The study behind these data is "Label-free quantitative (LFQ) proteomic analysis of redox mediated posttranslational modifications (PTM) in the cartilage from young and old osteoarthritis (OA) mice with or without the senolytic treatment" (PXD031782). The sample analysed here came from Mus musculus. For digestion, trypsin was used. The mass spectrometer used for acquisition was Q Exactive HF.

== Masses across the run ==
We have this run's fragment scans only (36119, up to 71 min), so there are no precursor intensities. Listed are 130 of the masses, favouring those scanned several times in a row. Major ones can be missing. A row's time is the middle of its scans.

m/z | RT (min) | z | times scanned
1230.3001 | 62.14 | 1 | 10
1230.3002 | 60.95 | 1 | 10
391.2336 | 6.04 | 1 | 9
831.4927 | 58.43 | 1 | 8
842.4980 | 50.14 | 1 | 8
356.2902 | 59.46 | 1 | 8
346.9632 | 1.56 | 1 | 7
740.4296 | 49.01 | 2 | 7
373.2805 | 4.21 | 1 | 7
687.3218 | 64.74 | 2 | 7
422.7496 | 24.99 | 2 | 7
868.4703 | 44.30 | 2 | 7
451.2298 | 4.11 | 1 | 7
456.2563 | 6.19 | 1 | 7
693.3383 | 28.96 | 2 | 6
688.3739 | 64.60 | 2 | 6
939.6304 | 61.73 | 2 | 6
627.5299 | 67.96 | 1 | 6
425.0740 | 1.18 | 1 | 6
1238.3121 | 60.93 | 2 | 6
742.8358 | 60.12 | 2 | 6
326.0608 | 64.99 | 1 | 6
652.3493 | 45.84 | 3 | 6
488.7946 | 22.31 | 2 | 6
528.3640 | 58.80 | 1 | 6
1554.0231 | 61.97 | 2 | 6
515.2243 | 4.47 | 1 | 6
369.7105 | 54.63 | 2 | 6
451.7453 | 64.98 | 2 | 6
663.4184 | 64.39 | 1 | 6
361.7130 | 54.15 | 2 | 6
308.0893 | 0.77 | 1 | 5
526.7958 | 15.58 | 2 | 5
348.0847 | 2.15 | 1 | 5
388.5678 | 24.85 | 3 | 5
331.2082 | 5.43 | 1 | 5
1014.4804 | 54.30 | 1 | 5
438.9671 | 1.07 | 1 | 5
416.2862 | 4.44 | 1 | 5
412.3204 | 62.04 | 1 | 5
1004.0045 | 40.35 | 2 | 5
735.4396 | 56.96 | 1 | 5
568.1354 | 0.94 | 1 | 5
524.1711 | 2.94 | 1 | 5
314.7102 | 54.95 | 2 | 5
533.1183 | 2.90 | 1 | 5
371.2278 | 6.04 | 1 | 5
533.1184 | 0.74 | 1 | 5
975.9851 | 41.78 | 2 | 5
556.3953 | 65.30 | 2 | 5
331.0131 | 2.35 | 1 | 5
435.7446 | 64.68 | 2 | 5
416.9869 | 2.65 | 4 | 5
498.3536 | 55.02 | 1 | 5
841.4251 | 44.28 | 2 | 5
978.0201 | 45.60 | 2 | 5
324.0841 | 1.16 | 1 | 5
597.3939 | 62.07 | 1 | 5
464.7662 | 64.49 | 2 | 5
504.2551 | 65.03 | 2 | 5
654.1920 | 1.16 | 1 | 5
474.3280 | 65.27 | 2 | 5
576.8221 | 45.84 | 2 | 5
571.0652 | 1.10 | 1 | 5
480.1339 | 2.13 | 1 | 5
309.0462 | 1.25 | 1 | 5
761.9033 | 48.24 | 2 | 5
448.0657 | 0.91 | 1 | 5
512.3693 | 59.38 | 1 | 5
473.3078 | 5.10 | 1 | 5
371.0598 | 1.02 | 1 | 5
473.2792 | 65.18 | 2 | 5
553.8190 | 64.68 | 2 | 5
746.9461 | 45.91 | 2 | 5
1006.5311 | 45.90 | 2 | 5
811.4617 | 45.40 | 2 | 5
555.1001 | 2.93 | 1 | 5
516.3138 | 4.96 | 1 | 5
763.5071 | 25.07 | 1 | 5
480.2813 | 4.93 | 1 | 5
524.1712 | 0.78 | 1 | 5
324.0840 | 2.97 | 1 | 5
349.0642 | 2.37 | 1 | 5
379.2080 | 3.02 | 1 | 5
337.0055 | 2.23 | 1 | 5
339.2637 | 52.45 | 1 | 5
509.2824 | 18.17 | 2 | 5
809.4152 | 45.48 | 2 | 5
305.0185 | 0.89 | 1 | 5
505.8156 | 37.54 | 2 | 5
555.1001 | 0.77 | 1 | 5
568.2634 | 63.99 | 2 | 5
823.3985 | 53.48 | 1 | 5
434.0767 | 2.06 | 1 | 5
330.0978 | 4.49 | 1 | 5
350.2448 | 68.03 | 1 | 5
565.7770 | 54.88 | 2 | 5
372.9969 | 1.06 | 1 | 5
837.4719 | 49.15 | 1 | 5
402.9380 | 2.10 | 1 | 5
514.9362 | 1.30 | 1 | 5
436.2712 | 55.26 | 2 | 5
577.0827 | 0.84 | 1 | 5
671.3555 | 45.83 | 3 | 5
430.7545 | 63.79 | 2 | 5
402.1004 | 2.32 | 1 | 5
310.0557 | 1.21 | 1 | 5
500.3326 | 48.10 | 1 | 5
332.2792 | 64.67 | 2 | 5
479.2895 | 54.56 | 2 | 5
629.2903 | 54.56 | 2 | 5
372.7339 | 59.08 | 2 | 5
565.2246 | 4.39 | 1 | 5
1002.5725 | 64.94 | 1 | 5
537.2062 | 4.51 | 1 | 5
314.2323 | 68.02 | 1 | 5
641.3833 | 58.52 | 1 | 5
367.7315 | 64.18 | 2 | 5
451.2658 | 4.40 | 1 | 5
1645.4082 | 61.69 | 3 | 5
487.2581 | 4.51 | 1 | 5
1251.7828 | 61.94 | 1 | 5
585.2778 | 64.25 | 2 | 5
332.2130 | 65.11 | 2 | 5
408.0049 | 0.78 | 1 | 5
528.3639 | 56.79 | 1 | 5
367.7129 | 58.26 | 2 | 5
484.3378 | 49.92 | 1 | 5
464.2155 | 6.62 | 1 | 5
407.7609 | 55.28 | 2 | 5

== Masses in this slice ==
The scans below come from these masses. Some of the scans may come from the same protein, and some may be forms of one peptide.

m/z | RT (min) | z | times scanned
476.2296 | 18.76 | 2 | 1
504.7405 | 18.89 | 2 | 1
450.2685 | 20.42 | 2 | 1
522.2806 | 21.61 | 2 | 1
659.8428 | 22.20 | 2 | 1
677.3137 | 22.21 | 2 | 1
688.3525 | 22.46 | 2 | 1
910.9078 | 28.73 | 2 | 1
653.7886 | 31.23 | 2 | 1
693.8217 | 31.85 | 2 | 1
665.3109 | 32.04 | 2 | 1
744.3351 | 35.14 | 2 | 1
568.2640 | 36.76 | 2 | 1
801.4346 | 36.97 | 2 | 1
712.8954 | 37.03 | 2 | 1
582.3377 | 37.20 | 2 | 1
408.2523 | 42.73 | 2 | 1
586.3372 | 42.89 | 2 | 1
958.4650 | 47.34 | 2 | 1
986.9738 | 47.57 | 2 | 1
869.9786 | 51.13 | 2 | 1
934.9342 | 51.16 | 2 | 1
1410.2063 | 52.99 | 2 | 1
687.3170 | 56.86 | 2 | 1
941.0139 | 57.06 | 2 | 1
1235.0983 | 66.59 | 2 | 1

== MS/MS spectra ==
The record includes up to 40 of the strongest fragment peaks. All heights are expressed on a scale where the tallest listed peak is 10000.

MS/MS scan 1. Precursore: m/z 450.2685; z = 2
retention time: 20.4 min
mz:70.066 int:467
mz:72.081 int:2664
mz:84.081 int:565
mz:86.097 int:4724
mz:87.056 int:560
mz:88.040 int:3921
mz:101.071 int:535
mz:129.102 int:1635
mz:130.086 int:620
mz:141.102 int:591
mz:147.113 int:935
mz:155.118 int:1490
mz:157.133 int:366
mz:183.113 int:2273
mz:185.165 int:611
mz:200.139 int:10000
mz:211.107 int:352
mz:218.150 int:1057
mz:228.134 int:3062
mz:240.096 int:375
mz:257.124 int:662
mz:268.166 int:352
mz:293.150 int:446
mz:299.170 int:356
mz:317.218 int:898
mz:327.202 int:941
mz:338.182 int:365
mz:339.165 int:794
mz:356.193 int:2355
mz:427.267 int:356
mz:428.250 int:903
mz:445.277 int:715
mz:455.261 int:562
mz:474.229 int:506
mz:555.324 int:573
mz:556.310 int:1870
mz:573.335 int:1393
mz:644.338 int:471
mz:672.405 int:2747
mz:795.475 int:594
Suggested sequence: [Carbamyl]-ALVQQGLK
Probability: 0.85
From: Dehydrogenase/reductase SDR family member 11 (Dhrs11, Q3U0B3)
Matched peaks: {"a2": 200.139, "immonium L/I": 86.097, "b2": 228.134, "y6": 672.405, "immonium V": 72.081, "internal VQQ": 356.193, "y5-NH3": 556.310, "y1-H2O": 129.102, "y5": 573.335, "b3": 327.202, "y1": 147.113, "y4-NH3": 428.250, "y3": 317.218, "y4": 445.277, "internal QQ": 257.124, "y1-NH3": 130.086, "immonium K-NH3": 84.081, "b4": 455.261, "a1": 87.056, "immonium Q": 101.071, "internal QGL": 299.170, "y4-H2O": 427.267}

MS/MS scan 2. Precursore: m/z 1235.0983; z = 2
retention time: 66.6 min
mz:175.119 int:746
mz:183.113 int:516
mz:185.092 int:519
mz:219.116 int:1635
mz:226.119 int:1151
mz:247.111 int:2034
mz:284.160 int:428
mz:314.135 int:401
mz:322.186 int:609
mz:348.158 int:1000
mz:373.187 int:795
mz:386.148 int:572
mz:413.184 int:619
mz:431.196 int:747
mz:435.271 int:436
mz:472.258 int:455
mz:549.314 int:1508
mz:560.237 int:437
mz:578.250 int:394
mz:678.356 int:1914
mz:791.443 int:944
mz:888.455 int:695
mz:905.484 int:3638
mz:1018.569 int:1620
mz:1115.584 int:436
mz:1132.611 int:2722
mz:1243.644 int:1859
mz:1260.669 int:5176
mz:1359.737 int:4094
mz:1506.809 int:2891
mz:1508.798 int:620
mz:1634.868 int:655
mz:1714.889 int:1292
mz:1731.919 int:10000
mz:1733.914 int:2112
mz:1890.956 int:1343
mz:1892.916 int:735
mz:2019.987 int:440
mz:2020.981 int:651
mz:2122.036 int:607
Suggested sequence: M[Oxidation]VTTEC[Carbamidomethyl]PQFVQNINIENLFR
Probability: 0.99
From: Protein S100-A8 (S100a8, P27005)
Matched peaks: {"y14": 1731.919, "y10": 1260.669, "y11": 1359.737, "y7": 905.484, "y12": 1506.809, "y9": 1132.611, "b2": 247.111, "y5": 678.356, "y10-NH3": 1243.644, "a2": 219.116, "y8": 1018.569, "y4": 549.314, "y14-NH3": 1714.889, "internal PQ": 226.119, "b3": 348.158, "y6": 791.443, "internal PQF": 373.187, "b4-H2O": 431.196, "y1": 175.119, "y7-NH3": 888.455, "y13": 1634.868, "y16": 2020.981, "y2": 322.186, "y17": 2122.036, "internal C[Carbamidomethyl]PQ": 386.148, "b2-CH4SO": 183.113, "internal PQFV": 472.258, "b5-H2O": 560.237, "y3": 435.271, "y9-NH3": 1115.584, "b3-CH4SO": 284.160, "b5": 578.250}

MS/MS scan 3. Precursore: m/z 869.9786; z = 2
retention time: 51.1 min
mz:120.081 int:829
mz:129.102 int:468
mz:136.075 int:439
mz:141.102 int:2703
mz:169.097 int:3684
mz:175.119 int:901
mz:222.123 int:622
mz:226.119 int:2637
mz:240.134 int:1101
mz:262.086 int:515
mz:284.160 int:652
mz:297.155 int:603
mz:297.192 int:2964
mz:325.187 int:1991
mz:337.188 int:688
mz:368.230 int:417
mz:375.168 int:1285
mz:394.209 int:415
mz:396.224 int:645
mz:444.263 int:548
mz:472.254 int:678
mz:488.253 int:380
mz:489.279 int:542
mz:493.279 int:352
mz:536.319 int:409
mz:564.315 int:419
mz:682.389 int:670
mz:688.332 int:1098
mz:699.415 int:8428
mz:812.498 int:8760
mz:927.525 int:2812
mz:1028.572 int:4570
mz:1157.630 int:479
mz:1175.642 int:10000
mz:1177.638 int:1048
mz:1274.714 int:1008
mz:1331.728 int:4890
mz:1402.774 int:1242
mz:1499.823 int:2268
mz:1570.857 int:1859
Suggested sequence: APAPAGVFTDIPISNIR
Probability: 0.99
From: Dihydrolipoyllysine-residue acetyltransferase component of pyruvate dehydrogenase complex, mitochondrial (Dlat, Q8BMF4)
Matched peaks: {"y10": 1175.642, "y7": 812.498, "y6": 699.415, "y12": 1331.728, "y9": 1028.572, "b2": 169.097, "y8": 927.525, "a2": 141.102, "internal PAG": 226.119, "y14": 1499.823, "internal PAGV": 325.187, "y15": 1570.857, "y13": 1402.774, "b3": 240.134, "y11": 1274.714, "y1": 175.119, "immonium F": 120.081, "b4": 337.188, "y4-NH3": 472.254, "y6-NH3": 682.389, "b3-H2O": 222.123, "internal APAG": 297.155, "y4": 489.279, "y10-H2O": 1157.630, "b7": 564.315, "internal PAPAG": 394.209, "a7": 536.319, "internal PAPAGV": 493.279}

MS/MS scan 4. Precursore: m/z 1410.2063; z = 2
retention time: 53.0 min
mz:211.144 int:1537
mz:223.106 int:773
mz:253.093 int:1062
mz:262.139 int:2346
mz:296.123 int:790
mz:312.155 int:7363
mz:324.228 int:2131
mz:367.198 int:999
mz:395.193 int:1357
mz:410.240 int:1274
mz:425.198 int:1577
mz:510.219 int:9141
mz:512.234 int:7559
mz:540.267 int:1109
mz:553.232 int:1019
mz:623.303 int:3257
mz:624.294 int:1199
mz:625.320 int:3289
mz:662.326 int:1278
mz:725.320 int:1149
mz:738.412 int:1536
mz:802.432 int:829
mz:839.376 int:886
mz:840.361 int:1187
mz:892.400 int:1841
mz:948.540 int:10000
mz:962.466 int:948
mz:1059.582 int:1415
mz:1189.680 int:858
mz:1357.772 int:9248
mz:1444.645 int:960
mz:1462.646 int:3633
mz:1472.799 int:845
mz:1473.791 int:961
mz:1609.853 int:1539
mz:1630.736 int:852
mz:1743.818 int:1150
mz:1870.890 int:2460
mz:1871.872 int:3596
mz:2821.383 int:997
Suggested sequence: [Gln->pyro-Glu]-QSPVDIDTATAQHDPALQPLLISYDK
Probability: 0.99
From: Carbonic anhydrase 2 (Ca2, P00920)
Matched peaks: {"y8": 948.540, "y12": 1357.772, "b5": 510.219, "y4": 512.234, "internal PVD": 312.155, "b14": 1462.646, "b18": 1871.872, "y5": 625.320, "b6": 623.303, "y2": 262.139, "internal PLL": 324.228, "b9-H2O": 892.400, "y3": 425.198, "y14": 1609.853, "internal PL": 211.144, "y9-NH3": 1059.582, "b4": 395.193, "internal PALQ": 410.240, "b17": 1743.818, "internal PVDID": 540.267, "internal HD": 253.093, "a4": 367.198, "y13 isotope": 1473.791, "b14-H2O": 1444.645, "b8": 839.376, "y10": 1189.680, "b16": 1630.736, "y13": 1472.799, "b3": 296.123}

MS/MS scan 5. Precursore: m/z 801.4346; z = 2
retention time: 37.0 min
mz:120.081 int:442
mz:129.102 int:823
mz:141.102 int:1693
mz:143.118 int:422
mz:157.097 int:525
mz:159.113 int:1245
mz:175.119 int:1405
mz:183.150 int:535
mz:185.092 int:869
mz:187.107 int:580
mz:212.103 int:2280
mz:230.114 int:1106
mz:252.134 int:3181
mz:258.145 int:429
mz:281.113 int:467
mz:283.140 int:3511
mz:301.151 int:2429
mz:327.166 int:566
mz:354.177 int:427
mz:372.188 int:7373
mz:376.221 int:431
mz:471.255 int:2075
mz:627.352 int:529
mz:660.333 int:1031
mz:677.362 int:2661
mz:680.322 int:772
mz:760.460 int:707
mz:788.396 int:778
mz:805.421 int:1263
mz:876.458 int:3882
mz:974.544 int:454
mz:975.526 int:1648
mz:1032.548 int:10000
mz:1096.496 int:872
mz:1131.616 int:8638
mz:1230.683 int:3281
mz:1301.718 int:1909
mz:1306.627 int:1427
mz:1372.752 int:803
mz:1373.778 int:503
Suggested sequence: [Carbamidomethyl]-ATAAVVGVAQPYLER
Probability: 0.70
From: Cartilage intermediate layer protein 2 (Cilp2, D3Z7H8), if the peptide is right
Matched peaks: {"y9": 1032.548, "y10": 1131.616, "b4": 372.188, "y7": 876.458, "b3-H2O": 283.140, "y11": 1230.683, "y5": 677.362, "b3": 301.151, "b2-H2O": 212.103, "b5": 471.255, "y12": 1301.718, "y8": 975.526, "y1": 175.119, "y6": 805.421, "b2": 230.114, "y5-NH3": 660.333, "internal VG-CO": 129.102, "y13": 1372.752, "y6-NH3": 788.396, "b7": 627.352, "internal VG": 157.097, "b4-H2O": 354.177}

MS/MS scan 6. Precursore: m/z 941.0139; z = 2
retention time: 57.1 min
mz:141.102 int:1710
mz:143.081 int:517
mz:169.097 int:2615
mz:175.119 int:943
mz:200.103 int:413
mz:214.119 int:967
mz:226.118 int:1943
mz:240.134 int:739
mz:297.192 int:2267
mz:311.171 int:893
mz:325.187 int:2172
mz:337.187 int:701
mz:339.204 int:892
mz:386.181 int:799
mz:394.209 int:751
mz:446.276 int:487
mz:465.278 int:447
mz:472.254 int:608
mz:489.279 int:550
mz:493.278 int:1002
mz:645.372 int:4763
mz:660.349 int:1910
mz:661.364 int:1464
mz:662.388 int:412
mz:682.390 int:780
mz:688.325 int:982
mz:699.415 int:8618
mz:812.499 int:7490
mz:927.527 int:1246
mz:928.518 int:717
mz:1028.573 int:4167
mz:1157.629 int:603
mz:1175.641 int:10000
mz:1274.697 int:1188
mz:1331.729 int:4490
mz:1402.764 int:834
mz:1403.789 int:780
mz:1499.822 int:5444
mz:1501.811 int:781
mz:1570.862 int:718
Against scan 3, this peptide measures about 142.07 Da heavier. Recurring here: scan 3's y7, y8, y9, y10, y12, y13, y14 and y15. Moved by the same mass: that scan's b2 to 311.171 (b3 here).
Suggested sequence: [Carbamyl]-VAPAPAGVFTDIPISNIR
Probability: 0.85
From: Dihydrolipoyllysine-residue acetyltransferase component of pyruvate dehydrogenase complex, mitochondrial (Dlat, Q8BMF4)
Matched peaks: {"y10": 1175.641, "y6": 699.415, "y7": 812.499, "y14": 1499.822, "y12": 1331.729, "y9": 1028.573, "internal AP": 169.097, "internal PAGV": 325.187, "internal PAG": 226.118, "internal AP-CO": 141.102, "y8": 927.527, "internal PAPAGV": 493.278, "b2": 214.119, "y1": 175.119, "b3": 311.171, "y13": 1402.764, "y6-NH3": 682.390, "internal PAPAG": 394.209, "internal APA": 240.134, "y15": 1570.862, "internal APAP": 337.187, "y4-NH3": 472.254, "y10-H2O": 1157.629, "y4": 489.279, "b1": 143.081}

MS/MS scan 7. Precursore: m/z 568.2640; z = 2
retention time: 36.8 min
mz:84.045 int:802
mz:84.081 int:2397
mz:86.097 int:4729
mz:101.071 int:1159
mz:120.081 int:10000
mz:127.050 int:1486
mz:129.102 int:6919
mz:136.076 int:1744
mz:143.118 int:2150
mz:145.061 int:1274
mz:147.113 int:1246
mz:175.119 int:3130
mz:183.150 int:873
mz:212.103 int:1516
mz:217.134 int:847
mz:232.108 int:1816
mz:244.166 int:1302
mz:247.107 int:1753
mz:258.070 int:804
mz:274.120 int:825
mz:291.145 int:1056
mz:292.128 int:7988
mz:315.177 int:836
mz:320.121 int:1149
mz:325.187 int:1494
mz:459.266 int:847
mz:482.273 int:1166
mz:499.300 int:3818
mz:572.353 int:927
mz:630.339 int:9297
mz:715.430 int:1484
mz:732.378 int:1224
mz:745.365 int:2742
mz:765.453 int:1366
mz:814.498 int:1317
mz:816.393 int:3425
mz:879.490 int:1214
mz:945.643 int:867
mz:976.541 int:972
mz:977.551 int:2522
Suggested sequence: [Carbamidomethyl]-DFADMPNLR
Probability: 0.65
From: Mimecan (Ogn, Q62000), if the peptide is right
Matched peaks: {"immonium F": 120.081, "y5": 630.339, "a2": 292.128, "immonium L/I": 86.097, "y4": 499.300, "y7": 816.393, "y1": 175.119, "y6": 745.365, "internal PN": 212.103, "internal PNL": 325.187, "a1": 145.061, "y4-NH3": 482.273, "b2": 320.121}

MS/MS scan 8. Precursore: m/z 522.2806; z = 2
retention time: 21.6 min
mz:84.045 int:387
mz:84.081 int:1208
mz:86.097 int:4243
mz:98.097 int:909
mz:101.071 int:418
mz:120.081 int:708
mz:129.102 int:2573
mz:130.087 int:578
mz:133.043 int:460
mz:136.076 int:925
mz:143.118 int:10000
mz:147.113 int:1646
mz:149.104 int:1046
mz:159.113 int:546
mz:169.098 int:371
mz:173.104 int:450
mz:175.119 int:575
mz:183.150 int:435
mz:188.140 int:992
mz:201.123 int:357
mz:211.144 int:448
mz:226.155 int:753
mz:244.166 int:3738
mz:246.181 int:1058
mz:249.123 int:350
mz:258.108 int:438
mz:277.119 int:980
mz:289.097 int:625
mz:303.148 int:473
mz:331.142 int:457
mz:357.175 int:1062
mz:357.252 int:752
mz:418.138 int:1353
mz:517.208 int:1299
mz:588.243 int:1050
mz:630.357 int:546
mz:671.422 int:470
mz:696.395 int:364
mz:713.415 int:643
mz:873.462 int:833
Suggested sequence: [Carbamidomethyl]-IC[Carbamidomethyl]QEVLPK
Probability: 0.90
From: Protein NipSnap homolog 2 (Nipsnap2, O55126)
Matched peaks: {"a1": 143.118, "immonium L/I": 86.097, "y2": 244.166, "y1-H2O": 129.102, "y1": 147.113, "internal C[Carbamidomethyl]QE": 418.138, "internal C[Carbamidomethyl]QEV": 517.208, "immonium K-NH3": 84.081, "internal QEV": 357.175, "b4": 588.243, "y7": 873.462, "y2-H2O": 226.155, "y3": 357.252, "y6": 713.415, "internal C[Carbamidomethyl]Q": 289.097, "y1-NH3": 130.087, "a2": 303.148, "immonium C(cam)": 133.043, "b2": 331.142, "internal LP": 211.144, "internal QE": 258.108, "internal LP-CO": 183.150, "immonium Q": 101.071, "immonium E-H2O": 84.045, "y6-NH3": 696.395}

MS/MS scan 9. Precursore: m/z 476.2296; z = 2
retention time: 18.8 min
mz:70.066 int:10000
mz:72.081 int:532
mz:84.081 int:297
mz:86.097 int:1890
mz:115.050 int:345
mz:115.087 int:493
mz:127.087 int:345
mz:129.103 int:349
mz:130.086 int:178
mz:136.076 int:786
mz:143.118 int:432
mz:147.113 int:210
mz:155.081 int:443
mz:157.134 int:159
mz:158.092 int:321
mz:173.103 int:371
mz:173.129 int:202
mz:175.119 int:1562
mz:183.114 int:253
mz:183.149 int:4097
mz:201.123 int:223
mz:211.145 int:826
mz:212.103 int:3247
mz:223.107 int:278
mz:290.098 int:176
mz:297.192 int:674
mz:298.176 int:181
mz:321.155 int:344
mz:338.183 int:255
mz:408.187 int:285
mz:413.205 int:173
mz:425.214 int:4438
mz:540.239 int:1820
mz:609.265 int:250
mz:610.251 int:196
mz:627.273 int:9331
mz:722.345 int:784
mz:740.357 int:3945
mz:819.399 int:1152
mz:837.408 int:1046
Suggested sequence: GGPLSDSYR
Probability: 0.99
From: Carbonic anhydrase 2 (Ca2, P00920)
Matched peaks: {"immonium P": 70.066, "y5": 627.273, "y3": 425.214, "internal PL-CO": 183.149, "y6": 740.357, "b3": 212.103, "immonium L/I": 86.097, "y4": 540.239, "y1": 175.119, "y7-H2O": 819.399, "y7": 837.408, "internal PL": 211.145, "immonium Y": 136.076, "y6-H2O": 722.345, "internal GP": 155.081, "b2": 115.050, "internal GP-CO": 127.087, "y2-NH3": 321.155, "y1-NH3": 158.092, "y3-NH3": 408.187, "y2": 338.183, "internal LS-H2O": 183.114, "y5-H2O": 609.265, "internal LS": 201.123, "internal LS-CO": 173.129, "y5-NH3": 610.251, "internal PLS": 298.176, "internal SDS": 290.098, "internal PLSD": 413.205}

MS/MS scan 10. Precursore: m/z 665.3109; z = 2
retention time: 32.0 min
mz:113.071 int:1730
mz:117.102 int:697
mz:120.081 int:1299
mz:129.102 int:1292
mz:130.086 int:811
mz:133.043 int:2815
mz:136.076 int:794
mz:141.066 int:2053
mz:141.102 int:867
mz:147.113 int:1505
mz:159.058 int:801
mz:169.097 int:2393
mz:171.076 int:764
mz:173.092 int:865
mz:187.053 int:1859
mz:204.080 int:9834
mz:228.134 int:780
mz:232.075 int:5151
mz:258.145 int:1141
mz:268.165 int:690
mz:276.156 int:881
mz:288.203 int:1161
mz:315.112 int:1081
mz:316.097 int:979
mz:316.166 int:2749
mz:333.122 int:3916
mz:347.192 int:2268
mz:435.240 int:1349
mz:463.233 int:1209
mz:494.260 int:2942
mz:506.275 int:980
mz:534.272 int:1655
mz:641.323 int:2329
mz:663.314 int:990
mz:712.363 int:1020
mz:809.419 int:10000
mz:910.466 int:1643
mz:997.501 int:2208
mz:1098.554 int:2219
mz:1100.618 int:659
Suggested sequence: C[Carbamidomethyl]ATSTPAFFAEK
Probability: 0.99
From: Annexin A1 (Anxa1, P10107)
Matched peaks: {"y7": 809.419, "a2": 204.080, "b2": 232.075, "b3": 333.122, "y4": 494.260, "a1": 133.043, "internal PAF": 316.166, "internal PA": 169.097, "y5": 641.323, "y3": 347.192, "y10": 1098.554, "y9": 997.501, "internal PAFFA": 534.272, "y8": 910.466, "y1": 147.113, "immonium F": 120.081, "y1-H2O": 129.102, "internal PAFF": 463.233, "y2-H2O": 258.145, "b3-H2O": 315.112, "y6": 712.363, "internal PAFFAE": 663.314, "y2": 276.156, "internal PA-CO": 141.102, "internal AT": 173.092, "y1-NH3": 130.086}

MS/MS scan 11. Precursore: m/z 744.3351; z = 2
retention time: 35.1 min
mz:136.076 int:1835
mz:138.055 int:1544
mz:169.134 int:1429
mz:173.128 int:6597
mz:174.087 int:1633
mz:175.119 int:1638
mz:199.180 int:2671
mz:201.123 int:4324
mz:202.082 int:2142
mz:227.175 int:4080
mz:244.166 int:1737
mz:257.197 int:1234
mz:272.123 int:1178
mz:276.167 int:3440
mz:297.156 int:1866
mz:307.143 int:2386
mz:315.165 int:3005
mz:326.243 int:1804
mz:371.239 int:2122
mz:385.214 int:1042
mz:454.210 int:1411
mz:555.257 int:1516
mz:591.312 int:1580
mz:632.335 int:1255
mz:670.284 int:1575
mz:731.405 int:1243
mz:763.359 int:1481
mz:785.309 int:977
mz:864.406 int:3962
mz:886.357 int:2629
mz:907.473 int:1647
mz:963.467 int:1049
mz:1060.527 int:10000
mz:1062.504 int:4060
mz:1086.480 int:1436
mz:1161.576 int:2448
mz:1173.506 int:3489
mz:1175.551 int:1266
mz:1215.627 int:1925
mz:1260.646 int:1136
Suggested sequence: NSISSLTDDTFC[Carbamidomethyl]K
Probability: 0.99
From: Mimecan (Ogn, Q62000)
Matched peaks: {"y10": 1173.506, "b3": 315.165, "y7": 886.357, "y2": 307.143, "b2": 202.082, "b3-H2O": 297.156, "a2": 174.087, "y5": 670.284, "y4": 555.257, "y9": 1086.480, "y3": 454.210, "y6": 785.309}

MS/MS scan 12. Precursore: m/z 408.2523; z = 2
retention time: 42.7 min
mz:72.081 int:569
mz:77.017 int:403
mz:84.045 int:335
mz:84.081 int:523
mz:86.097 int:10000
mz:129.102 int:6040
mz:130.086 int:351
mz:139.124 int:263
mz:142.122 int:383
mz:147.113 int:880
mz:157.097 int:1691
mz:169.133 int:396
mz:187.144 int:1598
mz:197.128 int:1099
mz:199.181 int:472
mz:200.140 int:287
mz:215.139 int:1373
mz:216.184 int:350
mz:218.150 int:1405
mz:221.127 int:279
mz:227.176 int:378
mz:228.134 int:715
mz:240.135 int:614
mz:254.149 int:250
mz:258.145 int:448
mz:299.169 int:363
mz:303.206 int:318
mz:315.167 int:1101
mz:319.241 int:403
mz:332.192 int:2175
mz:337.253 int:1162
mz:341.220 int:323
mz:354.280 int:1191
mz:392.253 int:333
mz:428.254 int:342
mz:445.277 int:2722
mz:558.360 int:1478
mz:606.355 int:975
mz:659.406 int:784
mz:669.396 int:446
Suggested sequence: [Carbamyl]-LTLLNAK
Probability: 0.90
From: Mimecan (Ogn, Q62000)
Matched peaks: {"immonium L/I": 86.097, "a1": 129.102, "y4": 445.277, "y3": 332.192, "b1": 157.097, "internal TL-CO": 187.144, "y5": 558.360, "y2": 218.150, "internal TL": 215.139, "y3-NH3": 315.167, "internal TL-H2O": 197.128, "y1": 147.113, "y6": 659.406, "internal LN": 228.134, "b2-H2O": 240.135, "immonium K-NH3": 84.081, "internal LL-CO": 199.181, "b2": 258.145, "b6": 669.396, "internal LL": 227.176, "internal LNA": 299.169, "y1-NH3": 130.086, "y4-NH3": 428.254, "internal LLN": 341.220, "y2-H2O": 200.140}

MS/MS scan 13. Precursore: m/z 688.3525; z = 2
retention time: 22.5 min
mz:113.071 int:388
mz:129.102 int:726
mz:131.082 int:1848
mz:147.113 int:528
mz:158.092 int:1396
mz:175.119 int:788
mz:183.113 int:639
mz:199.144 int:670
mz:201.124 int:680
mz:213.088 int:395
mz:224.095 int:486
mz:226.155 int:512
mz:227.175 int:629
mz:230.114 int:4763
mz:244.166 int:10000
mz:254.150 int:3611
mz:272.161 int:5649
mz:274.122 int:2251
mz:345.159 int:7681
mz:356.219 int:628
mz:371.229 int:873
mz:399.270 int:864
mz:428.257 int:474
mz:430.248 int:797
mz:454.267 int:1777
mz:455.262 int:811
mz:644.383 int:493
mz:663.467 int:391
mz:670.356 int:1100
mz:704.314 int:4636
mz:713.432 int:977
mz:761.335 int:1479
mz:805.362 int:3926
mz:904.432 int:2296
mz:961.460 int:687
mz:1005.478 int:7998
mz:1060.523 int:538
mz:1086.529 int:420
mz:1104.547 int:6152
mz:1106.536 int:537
Suggested sequence: [Carbamidomethyl]-TLVTVTPQGSC[Carbamidomethyl]R
Probability: 0.55
From: Cartilage intermediate layer protein 2 (Cilp2, D3Z7H8), if the peptide is right
Matched peaks: {"a2": 244.166, "y9": 1005.478, "y10": 1104.547, "b2": 272.161, "y6": 704.314, "y7": 805.362, "b2-H2O": 254.150, "y8": 904.432, "a1": 131.082, "b4-H2O": 454.267, "y1-NH3": 158.092, "b3": 371.229, "y1": 175.119, "internal VT": 201.124, "internal VT-H2O": 183.113, "y10-H2O": 1086.529}

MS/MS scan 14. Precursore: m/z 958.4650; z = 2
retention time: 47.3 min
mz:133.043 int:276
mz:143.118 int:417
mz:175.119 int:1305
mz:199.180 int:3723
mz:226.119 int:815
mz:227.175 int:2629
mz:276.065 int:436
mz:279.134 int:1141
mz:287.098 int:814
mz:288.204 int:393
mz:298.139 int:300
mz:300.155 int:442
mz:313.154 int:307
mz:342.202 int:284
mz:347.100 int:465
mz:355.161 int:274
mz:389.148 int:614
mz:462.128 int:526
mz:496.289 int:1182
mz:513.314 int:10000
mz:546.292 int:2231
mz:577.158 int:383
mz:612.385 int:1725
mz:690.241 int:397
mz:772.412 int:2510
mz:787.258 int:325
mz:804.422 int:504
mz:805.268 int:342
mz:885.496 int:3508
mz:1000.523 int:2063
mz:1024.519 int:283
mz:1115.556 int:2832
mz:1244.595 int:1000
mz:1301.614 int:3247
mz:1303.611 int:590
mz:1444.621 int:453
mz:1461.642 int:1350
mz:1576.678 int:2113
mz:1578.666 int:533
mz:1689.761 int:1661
Suggested sequence: IILDC[Carbamidomethyl]GEDDLC[Carbamidomethyl]VPQLR
Probability: 0.99
From: Integrin alpha-IIb (Itga2b, Q9QUM0)
Matched peaks: {"y4": 513.314, "a2": 199.180, "y7": 885.496, "y11": 1301.614, "y9": 1115.556, "b2": 227.175, "y6": 772.412, "y13": 1576.678, "y8": 1000.523, "y5": 612.385, "y14": 1689.761, "y12": 1461.642, "y1": 175.119, "y4-NH3": 496.289, "y10": 1244.595, "internal PQ": 226.119, "internal LDC[Carbamidomethyl]": 389.148, "internal DC[Carbamidomethyl]GE": 462.128, "internal C[Carbamidomethyl]GE": 347.100, "y12-NH3": 1444.621, "internal DC[Carbamidomethyl]": 276.065, "y2": 288.204, "internal ILD": 342.202, "immonium C(cam)": 133.043}

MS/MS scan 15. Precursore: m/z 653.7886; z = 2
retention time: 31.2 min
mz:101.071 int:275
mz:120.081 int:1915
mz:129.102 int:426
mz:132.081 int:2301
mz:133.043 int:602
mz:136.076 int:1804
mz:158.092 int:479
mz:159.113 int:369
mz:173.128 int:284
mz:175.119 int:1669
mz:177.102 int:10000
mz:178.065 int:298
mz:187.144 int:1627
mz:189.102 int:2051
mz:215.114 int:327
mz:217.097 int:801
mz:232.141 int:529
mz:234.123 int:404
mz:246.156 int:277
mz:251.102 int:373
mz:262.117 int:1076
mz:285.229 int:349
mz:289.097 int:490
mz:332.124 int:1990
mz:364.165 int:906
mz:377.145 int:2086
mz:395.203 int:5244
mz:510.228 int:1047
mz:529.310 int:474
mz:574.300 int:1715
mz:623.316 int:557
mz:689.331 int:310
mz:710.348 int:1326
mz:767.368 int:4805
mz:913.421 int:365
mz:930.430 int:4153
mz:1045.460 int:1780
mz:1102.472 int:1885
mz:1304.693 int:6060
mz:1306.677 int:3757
Suggested sequence: no peptide assigned

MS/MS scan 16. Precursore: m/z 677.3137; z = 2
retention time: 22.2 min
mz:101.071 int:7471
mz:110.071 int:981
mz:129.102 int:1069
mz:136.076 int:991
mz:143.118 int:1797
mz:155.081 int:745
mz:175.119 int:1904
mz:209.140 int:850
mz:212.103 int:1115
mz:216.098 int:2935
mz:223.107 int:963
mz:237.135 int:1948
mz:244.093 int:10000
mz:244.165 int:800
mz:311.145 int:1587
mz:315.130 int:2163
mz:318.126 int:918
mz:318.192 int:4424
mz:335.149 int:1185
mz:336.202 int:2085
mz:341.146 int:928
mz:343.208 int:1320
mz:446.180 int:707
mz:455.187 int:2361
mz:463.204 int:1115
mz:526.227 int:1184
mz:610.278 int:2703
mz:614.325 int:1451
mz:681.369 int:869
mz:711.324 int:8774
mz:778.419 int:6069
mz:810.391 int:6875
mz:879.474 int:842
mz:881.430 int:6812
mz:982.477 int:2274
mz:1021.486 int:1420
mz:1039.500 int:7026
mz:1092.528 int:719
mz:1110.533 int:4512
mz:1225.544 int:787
Suggested sequence: [Carbamidomethyl]-ADAGTAVTFQC[Carbamidomethyl]R
Probability: 0.70
From: Cartilage intermediate layer protein 2 (Cilp2, D3Z7H8), if the peptide is right
Matched peaks: {"b2": 244.093, "y5": 711.324, "a1": 101.071, "y9": 1039.500, "y6": 810.391, "y7": 881.430, "y10": 1110.533, "a2": 216.098, "y4": 610.278, "b5-H2O": 455.187, "y8": 982.477, "b3": 315.130, "y1": 175.119, "y9-H2O": 1021.486, "y2": 335.149, "b6-H2O": 526.227, "y3": 463.204, "y2-NH3": 318.126, "y10-H2O": 1092.528, "y3-NH3": 446.180}

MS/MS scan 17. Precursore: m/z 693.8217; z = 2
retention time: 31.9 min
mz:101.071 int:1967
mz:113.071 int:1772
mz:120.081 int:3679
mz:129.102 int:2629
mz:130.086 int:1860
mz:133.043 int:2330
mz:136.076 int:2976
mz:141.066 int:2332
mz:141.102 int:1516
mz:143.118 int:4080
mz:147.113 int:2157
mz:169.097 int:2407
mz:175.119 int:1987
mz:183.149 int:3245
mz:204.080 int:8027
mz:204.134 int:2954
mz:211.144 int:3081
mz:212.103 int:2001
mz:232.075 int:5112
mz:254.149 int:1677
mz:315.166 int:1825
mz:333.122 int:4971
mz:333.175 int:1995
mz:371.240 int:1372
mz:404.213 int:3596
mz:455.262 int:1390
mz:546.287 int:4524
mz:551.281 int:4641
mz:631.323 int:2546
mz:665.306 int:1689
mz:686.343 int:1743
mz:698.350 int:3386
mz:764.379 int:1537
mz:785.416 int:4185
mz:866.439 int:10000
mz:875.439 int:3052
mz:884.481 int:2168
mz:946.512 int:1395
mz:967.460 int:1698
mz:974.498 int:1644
Relative to scan 10, this peptide measures about 57.02 Da heavier. Shared peaks include scan 10's b2, b3 and y1. Moved by the same mass: that scan's y2 to 333.175, y3 to 404.213, y4 to 551.281, y5 to 698.350, y7 to 866.439.
Suggested sequence: C[Carbamidomethyl]ATSTPAFFAE[Carbamidomethyl]K
Probability: 0.75
From: Annexin A1 (Anxa1, P10107), if the peptide is right
Matched peaks: {"y7": 866.439, "a2": 204.080, "b2": 232.075, "b3": 333.122, "y4": 551.281, "immonium F": 120.081, "y3": 404.213, "y5": 698.350, "y1-H2O": 129.102, "internal PA": 169.097, "a1": 133.043, "y1": 147.113, "y2": 333.175, "y1-NH3": 130.086, "y2-H2O": 315.166, "internal PA-CO": 141.102}

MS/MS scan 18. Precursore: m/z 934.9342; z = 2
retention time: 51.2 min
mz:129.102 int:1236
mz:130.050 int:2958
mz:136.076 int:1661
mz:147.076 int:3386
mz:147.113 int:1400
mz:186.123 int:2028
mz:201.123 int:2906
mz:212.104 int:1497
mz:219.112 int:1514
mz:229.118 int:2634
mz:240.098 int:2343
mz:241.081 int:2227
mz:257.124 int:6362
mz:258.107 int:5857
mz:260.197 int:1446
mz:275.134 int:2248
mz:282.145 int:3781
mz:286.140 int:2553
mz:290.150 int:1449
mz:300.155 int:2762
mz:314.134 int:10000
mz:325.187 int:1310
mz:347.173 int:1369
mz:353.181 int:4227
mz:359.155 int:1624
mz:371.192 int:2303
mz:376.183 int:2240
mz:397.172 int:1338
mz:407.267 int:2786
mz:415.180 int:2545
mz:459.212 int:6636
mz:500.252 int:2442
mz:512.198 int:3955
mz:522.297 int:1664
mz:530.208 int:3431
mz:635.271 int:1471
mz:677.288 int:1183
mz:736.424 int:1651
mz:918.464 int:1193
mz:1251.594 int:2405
Suggested sequence: EVAAFAQFGSDLDAATQQ
Probability: 0.90
From: ATP synthase F(1) complex subunit alpha, mitochondrial (Atp5f1a, Q03265)
Matched peaks: {"y2-H2O": 257.124, "y2-NH3": 258.107, "b4-H2O": 353.181, "b3-H2O": 282.145, "y1": 147.076, "y1-NH3": 130.050, "a2": 201.123, "b3": 300.155, "b2": 229.118, "internal DLDA": 415.180, "b5-H2O": 500.252, "b4": 371.192, "y2": 275.134, "y3": 376.183, "y3-NH3": 359.155, "internal AAF": 290.150, "internal FAQ": 347.173}

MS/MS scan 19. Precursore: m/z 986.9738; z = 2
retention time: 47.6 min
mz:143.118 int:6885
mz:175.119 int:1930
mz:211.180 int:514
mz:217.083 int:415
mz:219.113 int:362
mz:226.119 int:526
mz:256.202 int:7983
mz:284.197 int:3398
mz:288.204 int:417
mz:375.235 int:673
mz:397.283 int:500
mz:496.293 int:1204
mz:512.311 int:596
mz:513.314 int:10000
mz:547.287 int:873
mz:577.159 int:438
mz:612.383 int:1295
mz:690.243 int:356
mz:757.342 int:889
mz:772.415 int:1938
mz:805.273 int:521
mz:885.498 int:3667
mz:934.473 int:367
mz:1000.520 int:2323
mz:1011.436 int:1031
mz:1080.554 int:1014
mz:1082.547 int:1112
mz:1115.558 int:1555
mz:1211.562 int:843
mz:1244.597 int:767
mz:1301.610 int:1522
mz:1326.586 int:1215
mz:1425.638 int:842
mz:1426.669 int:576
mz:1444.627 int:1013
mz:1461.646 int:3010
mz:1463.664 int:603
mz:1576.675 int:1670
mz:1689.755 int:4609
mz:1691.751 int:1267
Against scan 14, this peptide measures about 57.02 Da heavier. Recurring here: scan 14's y7, y8, y9, y10, y11, y12, y13 and y14. Moved by the same mass: that scan's b2 to 284.197.
Suggested sequence: [Carbamidomethyl]-IILDC[Carbamidomethyl]GEDDLC[Carbamidomethyl]VPQLR
Probability: 0.65
From: Integrin alpha-IIb (Itga2b, Q9QUM0), if the peptide is right
Matched peaks: {"y4": 513.314, "a2": 256.202, "a1": 143.118, "y14": 1689.755, "y7": 885.498, "b2": 284.197, "y12": 1461.646, "y8": 1000.520, "y6": 772.415, "y1": 175.119, "y13": 1576.675, "y9": 1115.558, "y11": 1301.610, "y5": 612.383, "y4-NH3": 496.293, "y12-NH3": 1444.627, "y10": 1244.597, "b4": 512.311, "internal PQ": 226.119, "b3": 397.283, "y2": 288.204}

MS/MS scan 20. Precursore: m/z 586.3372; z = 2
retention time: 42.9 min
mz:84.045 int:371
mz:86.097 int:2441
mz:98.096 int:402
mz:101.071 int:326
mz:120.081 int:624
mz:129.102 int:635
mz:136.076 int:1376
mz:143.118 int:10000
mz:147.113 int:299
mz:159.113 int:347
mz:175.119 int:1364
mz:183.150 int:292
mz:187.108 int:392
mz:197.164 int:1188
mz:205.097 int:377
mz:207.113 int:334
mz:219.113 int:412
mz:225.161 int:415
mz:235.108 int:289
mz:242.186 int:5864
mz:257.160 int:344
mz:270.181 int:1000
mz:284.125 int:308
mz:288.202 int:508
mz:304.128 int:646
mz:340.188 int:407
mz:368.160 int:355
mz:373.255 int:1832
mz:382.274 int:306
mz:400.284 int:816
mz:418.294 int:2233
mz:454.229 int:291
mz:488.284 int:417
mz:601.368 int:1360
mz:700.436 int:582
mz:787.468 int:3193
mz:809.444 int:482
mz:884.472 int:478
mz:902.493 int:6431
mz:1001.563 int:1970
Suggested sequence: unknown

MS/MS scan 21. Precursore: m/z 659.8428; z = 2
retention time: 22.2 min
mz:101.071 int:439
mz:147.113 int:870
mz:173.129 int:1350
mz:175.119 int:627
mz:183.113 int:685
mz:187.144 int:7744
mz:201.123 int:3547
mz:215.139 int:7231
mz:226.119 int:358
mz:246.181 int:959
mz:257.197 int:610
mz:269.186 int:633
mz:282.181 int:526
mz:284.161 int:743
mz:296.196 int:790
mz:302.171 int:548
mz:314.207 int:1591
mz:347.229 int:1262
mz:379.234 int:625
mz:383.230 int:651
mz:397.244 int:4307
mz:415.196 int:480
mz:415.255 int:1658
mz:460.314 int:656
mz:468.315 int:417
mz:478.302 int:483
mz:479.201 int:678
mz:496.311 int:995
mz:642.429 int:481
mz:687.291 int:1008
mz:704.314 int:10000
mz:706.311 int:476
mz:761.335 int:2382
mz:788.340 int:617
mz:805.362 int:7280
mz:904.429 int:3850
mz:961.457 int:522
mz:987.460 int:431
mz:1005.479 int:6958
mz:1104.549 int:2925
Suggested sequence: TLVTVTPQGSC[Carbamidomethyl]R
Probability: 0.99
From: Cartilage intermediate layer protein 2 (Cilp2, D3Z7H8)
Matched peaks: {"y6": 704.314, "a2": 187.144, "y7": 805.362, "b2": 215.139, "y9": 1005.479, "b4-H2O": 397.244, "y8": 904.429, "internal VT": 201.123, "y10": 1104.549, "b4": 415.255, "b3": 314.207, "internal VT-CO": 173.129, "y6-NH3": 687.291, "b5-H2O": 496.311, "b3-H2O": 296.196, "internal TVT-H2O": 284.161, "internal VT-H2O": 183.113, "y4": 479.201, "y1": 175.119, "y7-NH3": 788.340, "internal TVT": 302.171, "immonium Q": 101.071, "y9-H2O": 987.460, "internal PQ": 226.119}

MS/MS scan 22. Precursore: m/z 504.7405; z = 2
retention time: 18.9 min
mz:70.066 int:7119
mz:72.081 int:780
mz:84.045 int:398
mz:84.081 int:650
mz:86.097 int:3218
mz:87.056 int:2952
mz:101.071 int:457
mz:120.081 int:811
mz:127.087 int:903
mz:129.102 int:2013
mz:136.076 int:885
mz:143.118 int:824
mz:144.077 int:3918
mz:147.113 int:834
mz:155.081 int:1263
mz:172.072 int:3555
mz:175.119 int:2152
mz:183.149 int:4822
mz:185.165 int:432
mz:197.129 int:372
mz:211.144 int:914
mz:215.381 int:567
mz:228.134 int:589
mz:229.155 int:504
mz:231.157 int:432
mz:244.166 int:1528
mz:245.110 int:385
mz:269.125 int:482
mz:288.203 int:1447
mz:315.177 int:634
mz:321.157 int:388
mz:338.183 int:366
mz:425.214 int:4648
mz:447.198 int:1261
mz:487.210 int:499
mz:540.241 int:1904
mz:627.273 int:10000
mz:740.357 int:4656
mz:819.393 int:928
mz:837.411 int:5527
Compared with scan 9, this peptide measures about 57.02 Da heavier. Shared peaks include that scan's y1, y2, y3, y4, y5, y6 and y7. Shifted by that mass: scan 9's b2 to 172.072, b3 to 269.125.
Suggested sequence: [Carbamidomethyl]-GGPLSDSYR
Probability: 0.75
From: Carbonic anhydrase 2 (Ca2, P00920), if the peptide is right
Matched peaks: {"y5": 627.273, "immonium P": 70.066, "y7": 837.411, "internal PL-CO": 183.149, "y6": 740.357, "y3": 425.214, "a2": 144.077, "b2": 172.072, "immonium L/I": 86.097, "a1": 87.056, "y1": 175.119, "y4": 540.241, "internal GP": 155.081, "y7-H2O": 819.393, "internal PL": 211.144, "internal GP-CO": 127.087, "immonium Y": 136.076, "b3": 269.125, "y2-NH3": 321.157, "y2": 338.183}

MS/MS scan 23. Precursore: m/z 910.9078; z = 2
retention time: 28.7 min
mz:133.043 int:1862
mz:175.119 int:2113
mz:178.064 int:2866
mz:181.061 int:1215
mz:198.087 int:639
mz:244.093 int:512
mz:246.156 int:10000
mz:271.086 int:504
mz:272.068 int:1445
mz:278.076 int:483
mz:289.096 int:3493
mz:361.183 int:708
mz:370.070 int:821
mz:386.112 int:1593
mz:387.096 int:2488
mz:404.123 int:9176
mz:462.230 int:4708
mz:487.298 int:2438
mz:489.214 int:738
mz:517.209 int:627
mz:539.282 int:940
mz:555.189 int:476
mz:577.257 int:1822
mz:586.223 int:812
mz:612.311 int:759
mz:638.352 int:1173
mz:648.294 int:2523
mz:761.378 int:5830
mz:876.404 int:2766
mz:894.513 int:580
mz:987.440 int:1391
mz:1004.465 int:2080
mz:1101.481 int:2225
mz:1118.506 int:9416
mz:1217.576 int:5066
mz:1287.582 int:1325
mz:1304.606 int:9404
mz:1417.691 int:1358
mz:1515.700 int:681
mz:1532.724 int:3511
Suggested sequence: C[Carbamidomethyl]QDLSVNQDLADTDAR
Probability: 0.99
From: Annexin A1 (Anxa1, P10107)
Matched peaks: {"y2": 246.156, "y10": 1118.506, "y12": 1304.606, "b3": 404.123, "y7": 761.378, "y11": 1217.576, "y4": 462.230, "y14": 1532.724, "b2": 289.096, "y8": 876.404, "y6": 648.294, "b3-NH3": 387.096, "y10-NH3": 1101.481, "y1": 175.119, "y9": 1004.465, "a1": 133.043, "y5": 577.257, "b3-H2O": 386.112, "b2-NH3": 272.068, "y9-NH3": 987.440, "y13": 1417.691, "y12-NH3": 1287.582, "b5-H2O": 586.223, "a4": 489.214, "y3": 361.183, "y14-NH3": 1515.700, "b4": 517.209, "internal QD": 244.093, "b2-H2O": 271.086}

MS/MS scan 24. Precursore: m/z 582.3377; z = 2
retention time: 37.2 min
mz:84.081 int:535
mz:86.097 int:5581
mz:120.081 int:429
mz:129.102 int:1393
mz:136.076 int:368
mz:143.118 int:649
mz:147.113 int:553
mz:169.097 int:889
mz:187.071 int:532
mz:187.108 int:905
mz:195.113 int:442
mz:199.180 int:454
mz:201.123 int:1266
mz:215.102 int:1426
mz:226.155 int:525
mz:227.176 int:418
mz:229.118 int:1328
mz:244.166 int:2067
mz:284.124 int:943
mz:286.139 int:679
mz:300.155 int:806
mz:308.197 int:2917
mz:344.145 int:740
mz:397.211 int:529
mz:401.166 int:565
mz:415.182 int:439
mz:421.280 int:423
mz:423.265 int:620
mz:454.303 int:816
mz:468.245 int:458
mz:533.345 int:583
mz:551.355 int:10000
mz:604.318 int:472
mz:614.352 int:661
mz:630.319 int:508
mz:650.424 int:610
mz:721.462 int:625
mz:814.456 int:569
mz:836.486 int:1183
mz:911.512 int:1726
Suggested sequence: VDIDAVPPLPK
Probability: 0.99
From: Mimecan (Ogn, Q62000)
Matched peaks: {"y5": 551.355, "immonium L/I": 86.097, "internal PPL": 308.197, "y2": 244.166, "b2": 215.102, "y1-H2O": 129.102, "internal DI": 229.118, "internal DI-CO": 201.123, "y8": 836.486, "a2": 187.108, "y4": 454.303, "internal IDA": 300.155, "internal DID": 344.145, "internal DAV": 286.139, "y7": 721.462, "y6": 650.424, "y1": 147.113, "immonium K-NH3": 84.081, "internal DA": 187.071, "y2-H2O": 226.155, "internal PP": 195.113, "internal DIDA": 415.182}

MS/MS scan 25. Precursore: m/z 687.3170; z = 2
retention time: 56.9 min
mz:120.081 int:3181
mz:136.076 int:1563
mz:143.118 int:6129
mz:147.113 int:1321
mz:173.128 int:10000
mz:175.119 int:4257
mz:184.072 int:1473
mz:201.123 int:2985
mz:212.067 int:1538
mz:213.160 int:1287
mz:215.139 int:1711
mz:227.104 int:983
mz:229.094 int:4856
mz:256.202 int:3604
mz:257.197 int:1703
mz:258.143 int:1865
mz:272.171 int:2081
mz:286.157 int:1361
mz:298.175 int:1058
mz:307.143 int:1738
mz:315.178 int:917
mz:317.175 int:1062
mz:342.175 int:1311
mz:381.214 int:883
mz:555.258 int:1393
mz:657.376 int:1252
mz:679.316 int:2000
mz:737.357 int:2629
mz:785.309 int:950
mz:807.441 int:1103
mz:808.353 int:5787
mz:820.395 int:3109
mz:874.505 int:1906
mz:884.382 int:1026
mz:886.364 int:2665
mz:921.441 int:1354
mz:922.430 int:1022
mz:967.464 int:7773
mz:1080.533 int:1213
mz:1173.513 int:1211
Relative to scan 11, this peptide measures about 114.04 Da lighter. The peaks in common include that scan's y2, y4, y6, y7 and y10. Moved by the same mass: that scan's b3 to 201.123 (b2 here).
Suggested sequence: SISSLTDDTFC[Carbamidomethyl]K
Probability: 0.99
From: Mimecan (Ogn, Q62000)
Matched peaks: {"a2": 173.128, "immonium F": 120.081, "b2": 201.123, "y7": 886.364, "y2": 307.143, "y4": 555.258, "y1": 147.113, "y10": 1173.513, "y6": 785.309}

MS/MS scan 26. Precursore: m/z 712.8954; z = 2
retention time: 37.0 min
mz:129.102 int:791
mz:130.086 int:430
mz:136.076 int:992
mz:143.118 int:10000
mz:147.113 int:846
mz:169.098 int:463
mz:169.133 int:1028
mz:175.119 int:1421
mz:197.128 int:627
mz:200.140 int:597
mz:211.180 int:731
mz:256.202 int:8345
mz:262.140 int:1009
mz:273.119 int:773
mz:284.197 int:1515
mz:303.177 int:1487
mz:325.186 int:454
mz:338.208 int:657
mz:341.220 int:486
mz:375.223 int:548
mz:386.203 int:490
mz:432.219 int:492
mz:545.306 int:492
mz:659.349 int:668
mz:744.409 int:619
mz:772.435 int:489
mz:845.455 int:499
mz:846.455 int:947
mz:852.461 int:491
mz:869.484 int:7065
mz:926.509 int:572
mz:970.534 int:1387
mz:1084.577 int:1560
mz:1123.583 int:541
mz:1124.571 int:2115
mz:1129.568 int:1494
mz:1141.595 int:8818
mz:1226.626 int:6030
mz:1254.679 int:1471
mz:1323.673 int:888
Suggested sequence: [Carbamidomethyl]-LLGNTPLNLEQR
Probability: 0.75
From: Adhesion G protein-coupled receptor E5 (Adgre5, Q9Z0M6), if the peptide is right
Matched peaks: {"a1": 143.118, "y10": 1141.595, "a2": 256.202, "y7": 869.484, "y10-NH3": 1124.571, "y9": 1084.577, "b2": 284.197, "y2": 303.177, "y11": 1254.679, "y1": 175.119, "y8": 970.534, "internal GNT": 273.119, "y5": 659.349, "y10-H2O": 1123.583, "y3": 432.219, "y4": 545.306, "y7-NH3": 852.461, "internal LGNT": 386.203, "y6": 772.435, "b3": 341.220, "internal PLN": 325.186}

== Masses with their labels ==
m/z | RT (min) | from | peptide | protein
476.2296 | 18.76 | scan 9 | GGPLSDSYR | Ca2
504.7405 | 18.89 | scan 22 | [Carbamidomethyl]-GGPLSDSYR (uncertain) | Ca2, if the peptide is right
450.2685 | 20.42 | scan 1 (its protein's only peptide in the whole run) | [Carbamyl]-ALVQQGLK | Dhrs11 (rests on one peptide)
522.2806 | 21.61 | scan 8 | [Carbamidomethyl]-IC[Carbamidomethyl]QEVLPK | Nipsnap2
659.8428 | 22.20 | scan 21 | TLVTVTPQGSC[Carbamidomethyl]R | Cilp2
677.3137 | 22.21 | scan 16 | [Carbamidomethyl]-ADAGTAVTFQC[Carbamidomethyl]R (uncertain) | Cilp2, if the peptide is right
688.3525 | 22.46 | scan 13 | [Carbamidomethyl]-TLVTVTPQGSC[Carbamidomethyl]R (uncertain) | Cilp2, if the peptide is right
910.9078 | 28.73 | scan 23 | C[Carbamidomethyl]QDLSVNQDLADTDAR | Anxa1
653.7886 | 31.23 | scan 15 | not assigned | -
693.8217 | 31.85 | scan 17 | C[Carbamidomethyl]ATSTPAFFAE[Carbamidomethyl]K (uncertain) | Anxa1, if the peptide is right
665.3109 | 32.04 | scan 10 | C[Carbamidomethyl]ATSTPAFFAEK | Anxa1
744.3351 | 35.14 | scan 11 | NSISSLTDDTFC[Carbamidomethyl]K | Ogn
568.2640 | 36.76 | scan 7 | [Carbamidomethyl]-DFADMPNLR (uncertain) | Ogn, if the peptide is right
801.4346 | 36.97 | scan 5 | [Carbamidomethyl]-ATAAVVGVAQPYLER (uncertain) | Cilp2, if the peptide is right
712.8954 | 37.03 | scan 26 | [Carbamidomethyl]-LLGNTPLNLEQR (uncertain) | Adgre5, if the peptide is right
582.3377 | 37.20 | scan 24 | VDIDAVPPLPK | Ogn
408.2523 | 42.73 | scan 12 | [Carbamyl]-LTLLNAK | Ogn
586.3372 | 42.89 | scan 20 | not assigned | -
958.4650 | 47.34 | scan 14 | IILDC[Carbamidomethyl]GEDDLC[Carbamidomethyl]VPQLR | Itga2b
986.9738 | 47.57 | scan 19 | [Carbamidomethyl]-IILDC[Carbamidomethyl]GEDDLC[Carbamidomethyl]VPQLR (uncertain) | Itga2b, if the peptide is right
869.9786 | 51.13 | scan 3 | APAPAGVFTDIPISNIR | Dlat
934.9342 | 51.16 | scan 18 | EVAAFAQFGSDLDAATQQ | Atp5f1a
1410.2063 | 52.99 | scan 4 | [Gln->pyro-Glu]-QSPVDIDTATAQHDPALQPLLISYDK | Ca2
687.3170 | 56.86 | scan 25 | SISSLTDDTFC[Carbamidomethyl]K | Ogn
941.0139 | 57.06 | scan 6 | [Carbamyl]-VAPAPAGVFTDIPISNIR | Dlat
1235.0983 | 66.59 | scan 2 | M[Oxidation]VTTEC[Carbamidomethyl]PQFVQNINIENLFR | S100a8

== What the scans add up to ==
- Scans 3 and 6: 2 peptides of Dihydrolipoyllysine-residue acetyltransferase component of pyruvate dehydrogenase complex, mitochondrial (Dlat, Q8BMF4). These scans cover residues 407-424 of its 642 residues.
- Scans 4 and 9: 2 peptides of Carbonic anhydrase 2 (Ca2, P00920). These scans cover residues 28-53 and 81-89 of its 260 residues. Scan 22 may belong here too.
- Scans 10 and 23: 2 peptides of Annexin A1 (Anxa1, P10107). These scans cover residues 189-204 and 270-281 of its 346 residues. Scan 17 may belong here too.
- Scans 11, 12, 24 and 25: 4 peptides of Mimecan (Ogn, Q62000). These scans cover residues 109-119, 189-195 and 244-256 of its 298 residues. Scan 7 may belong here too.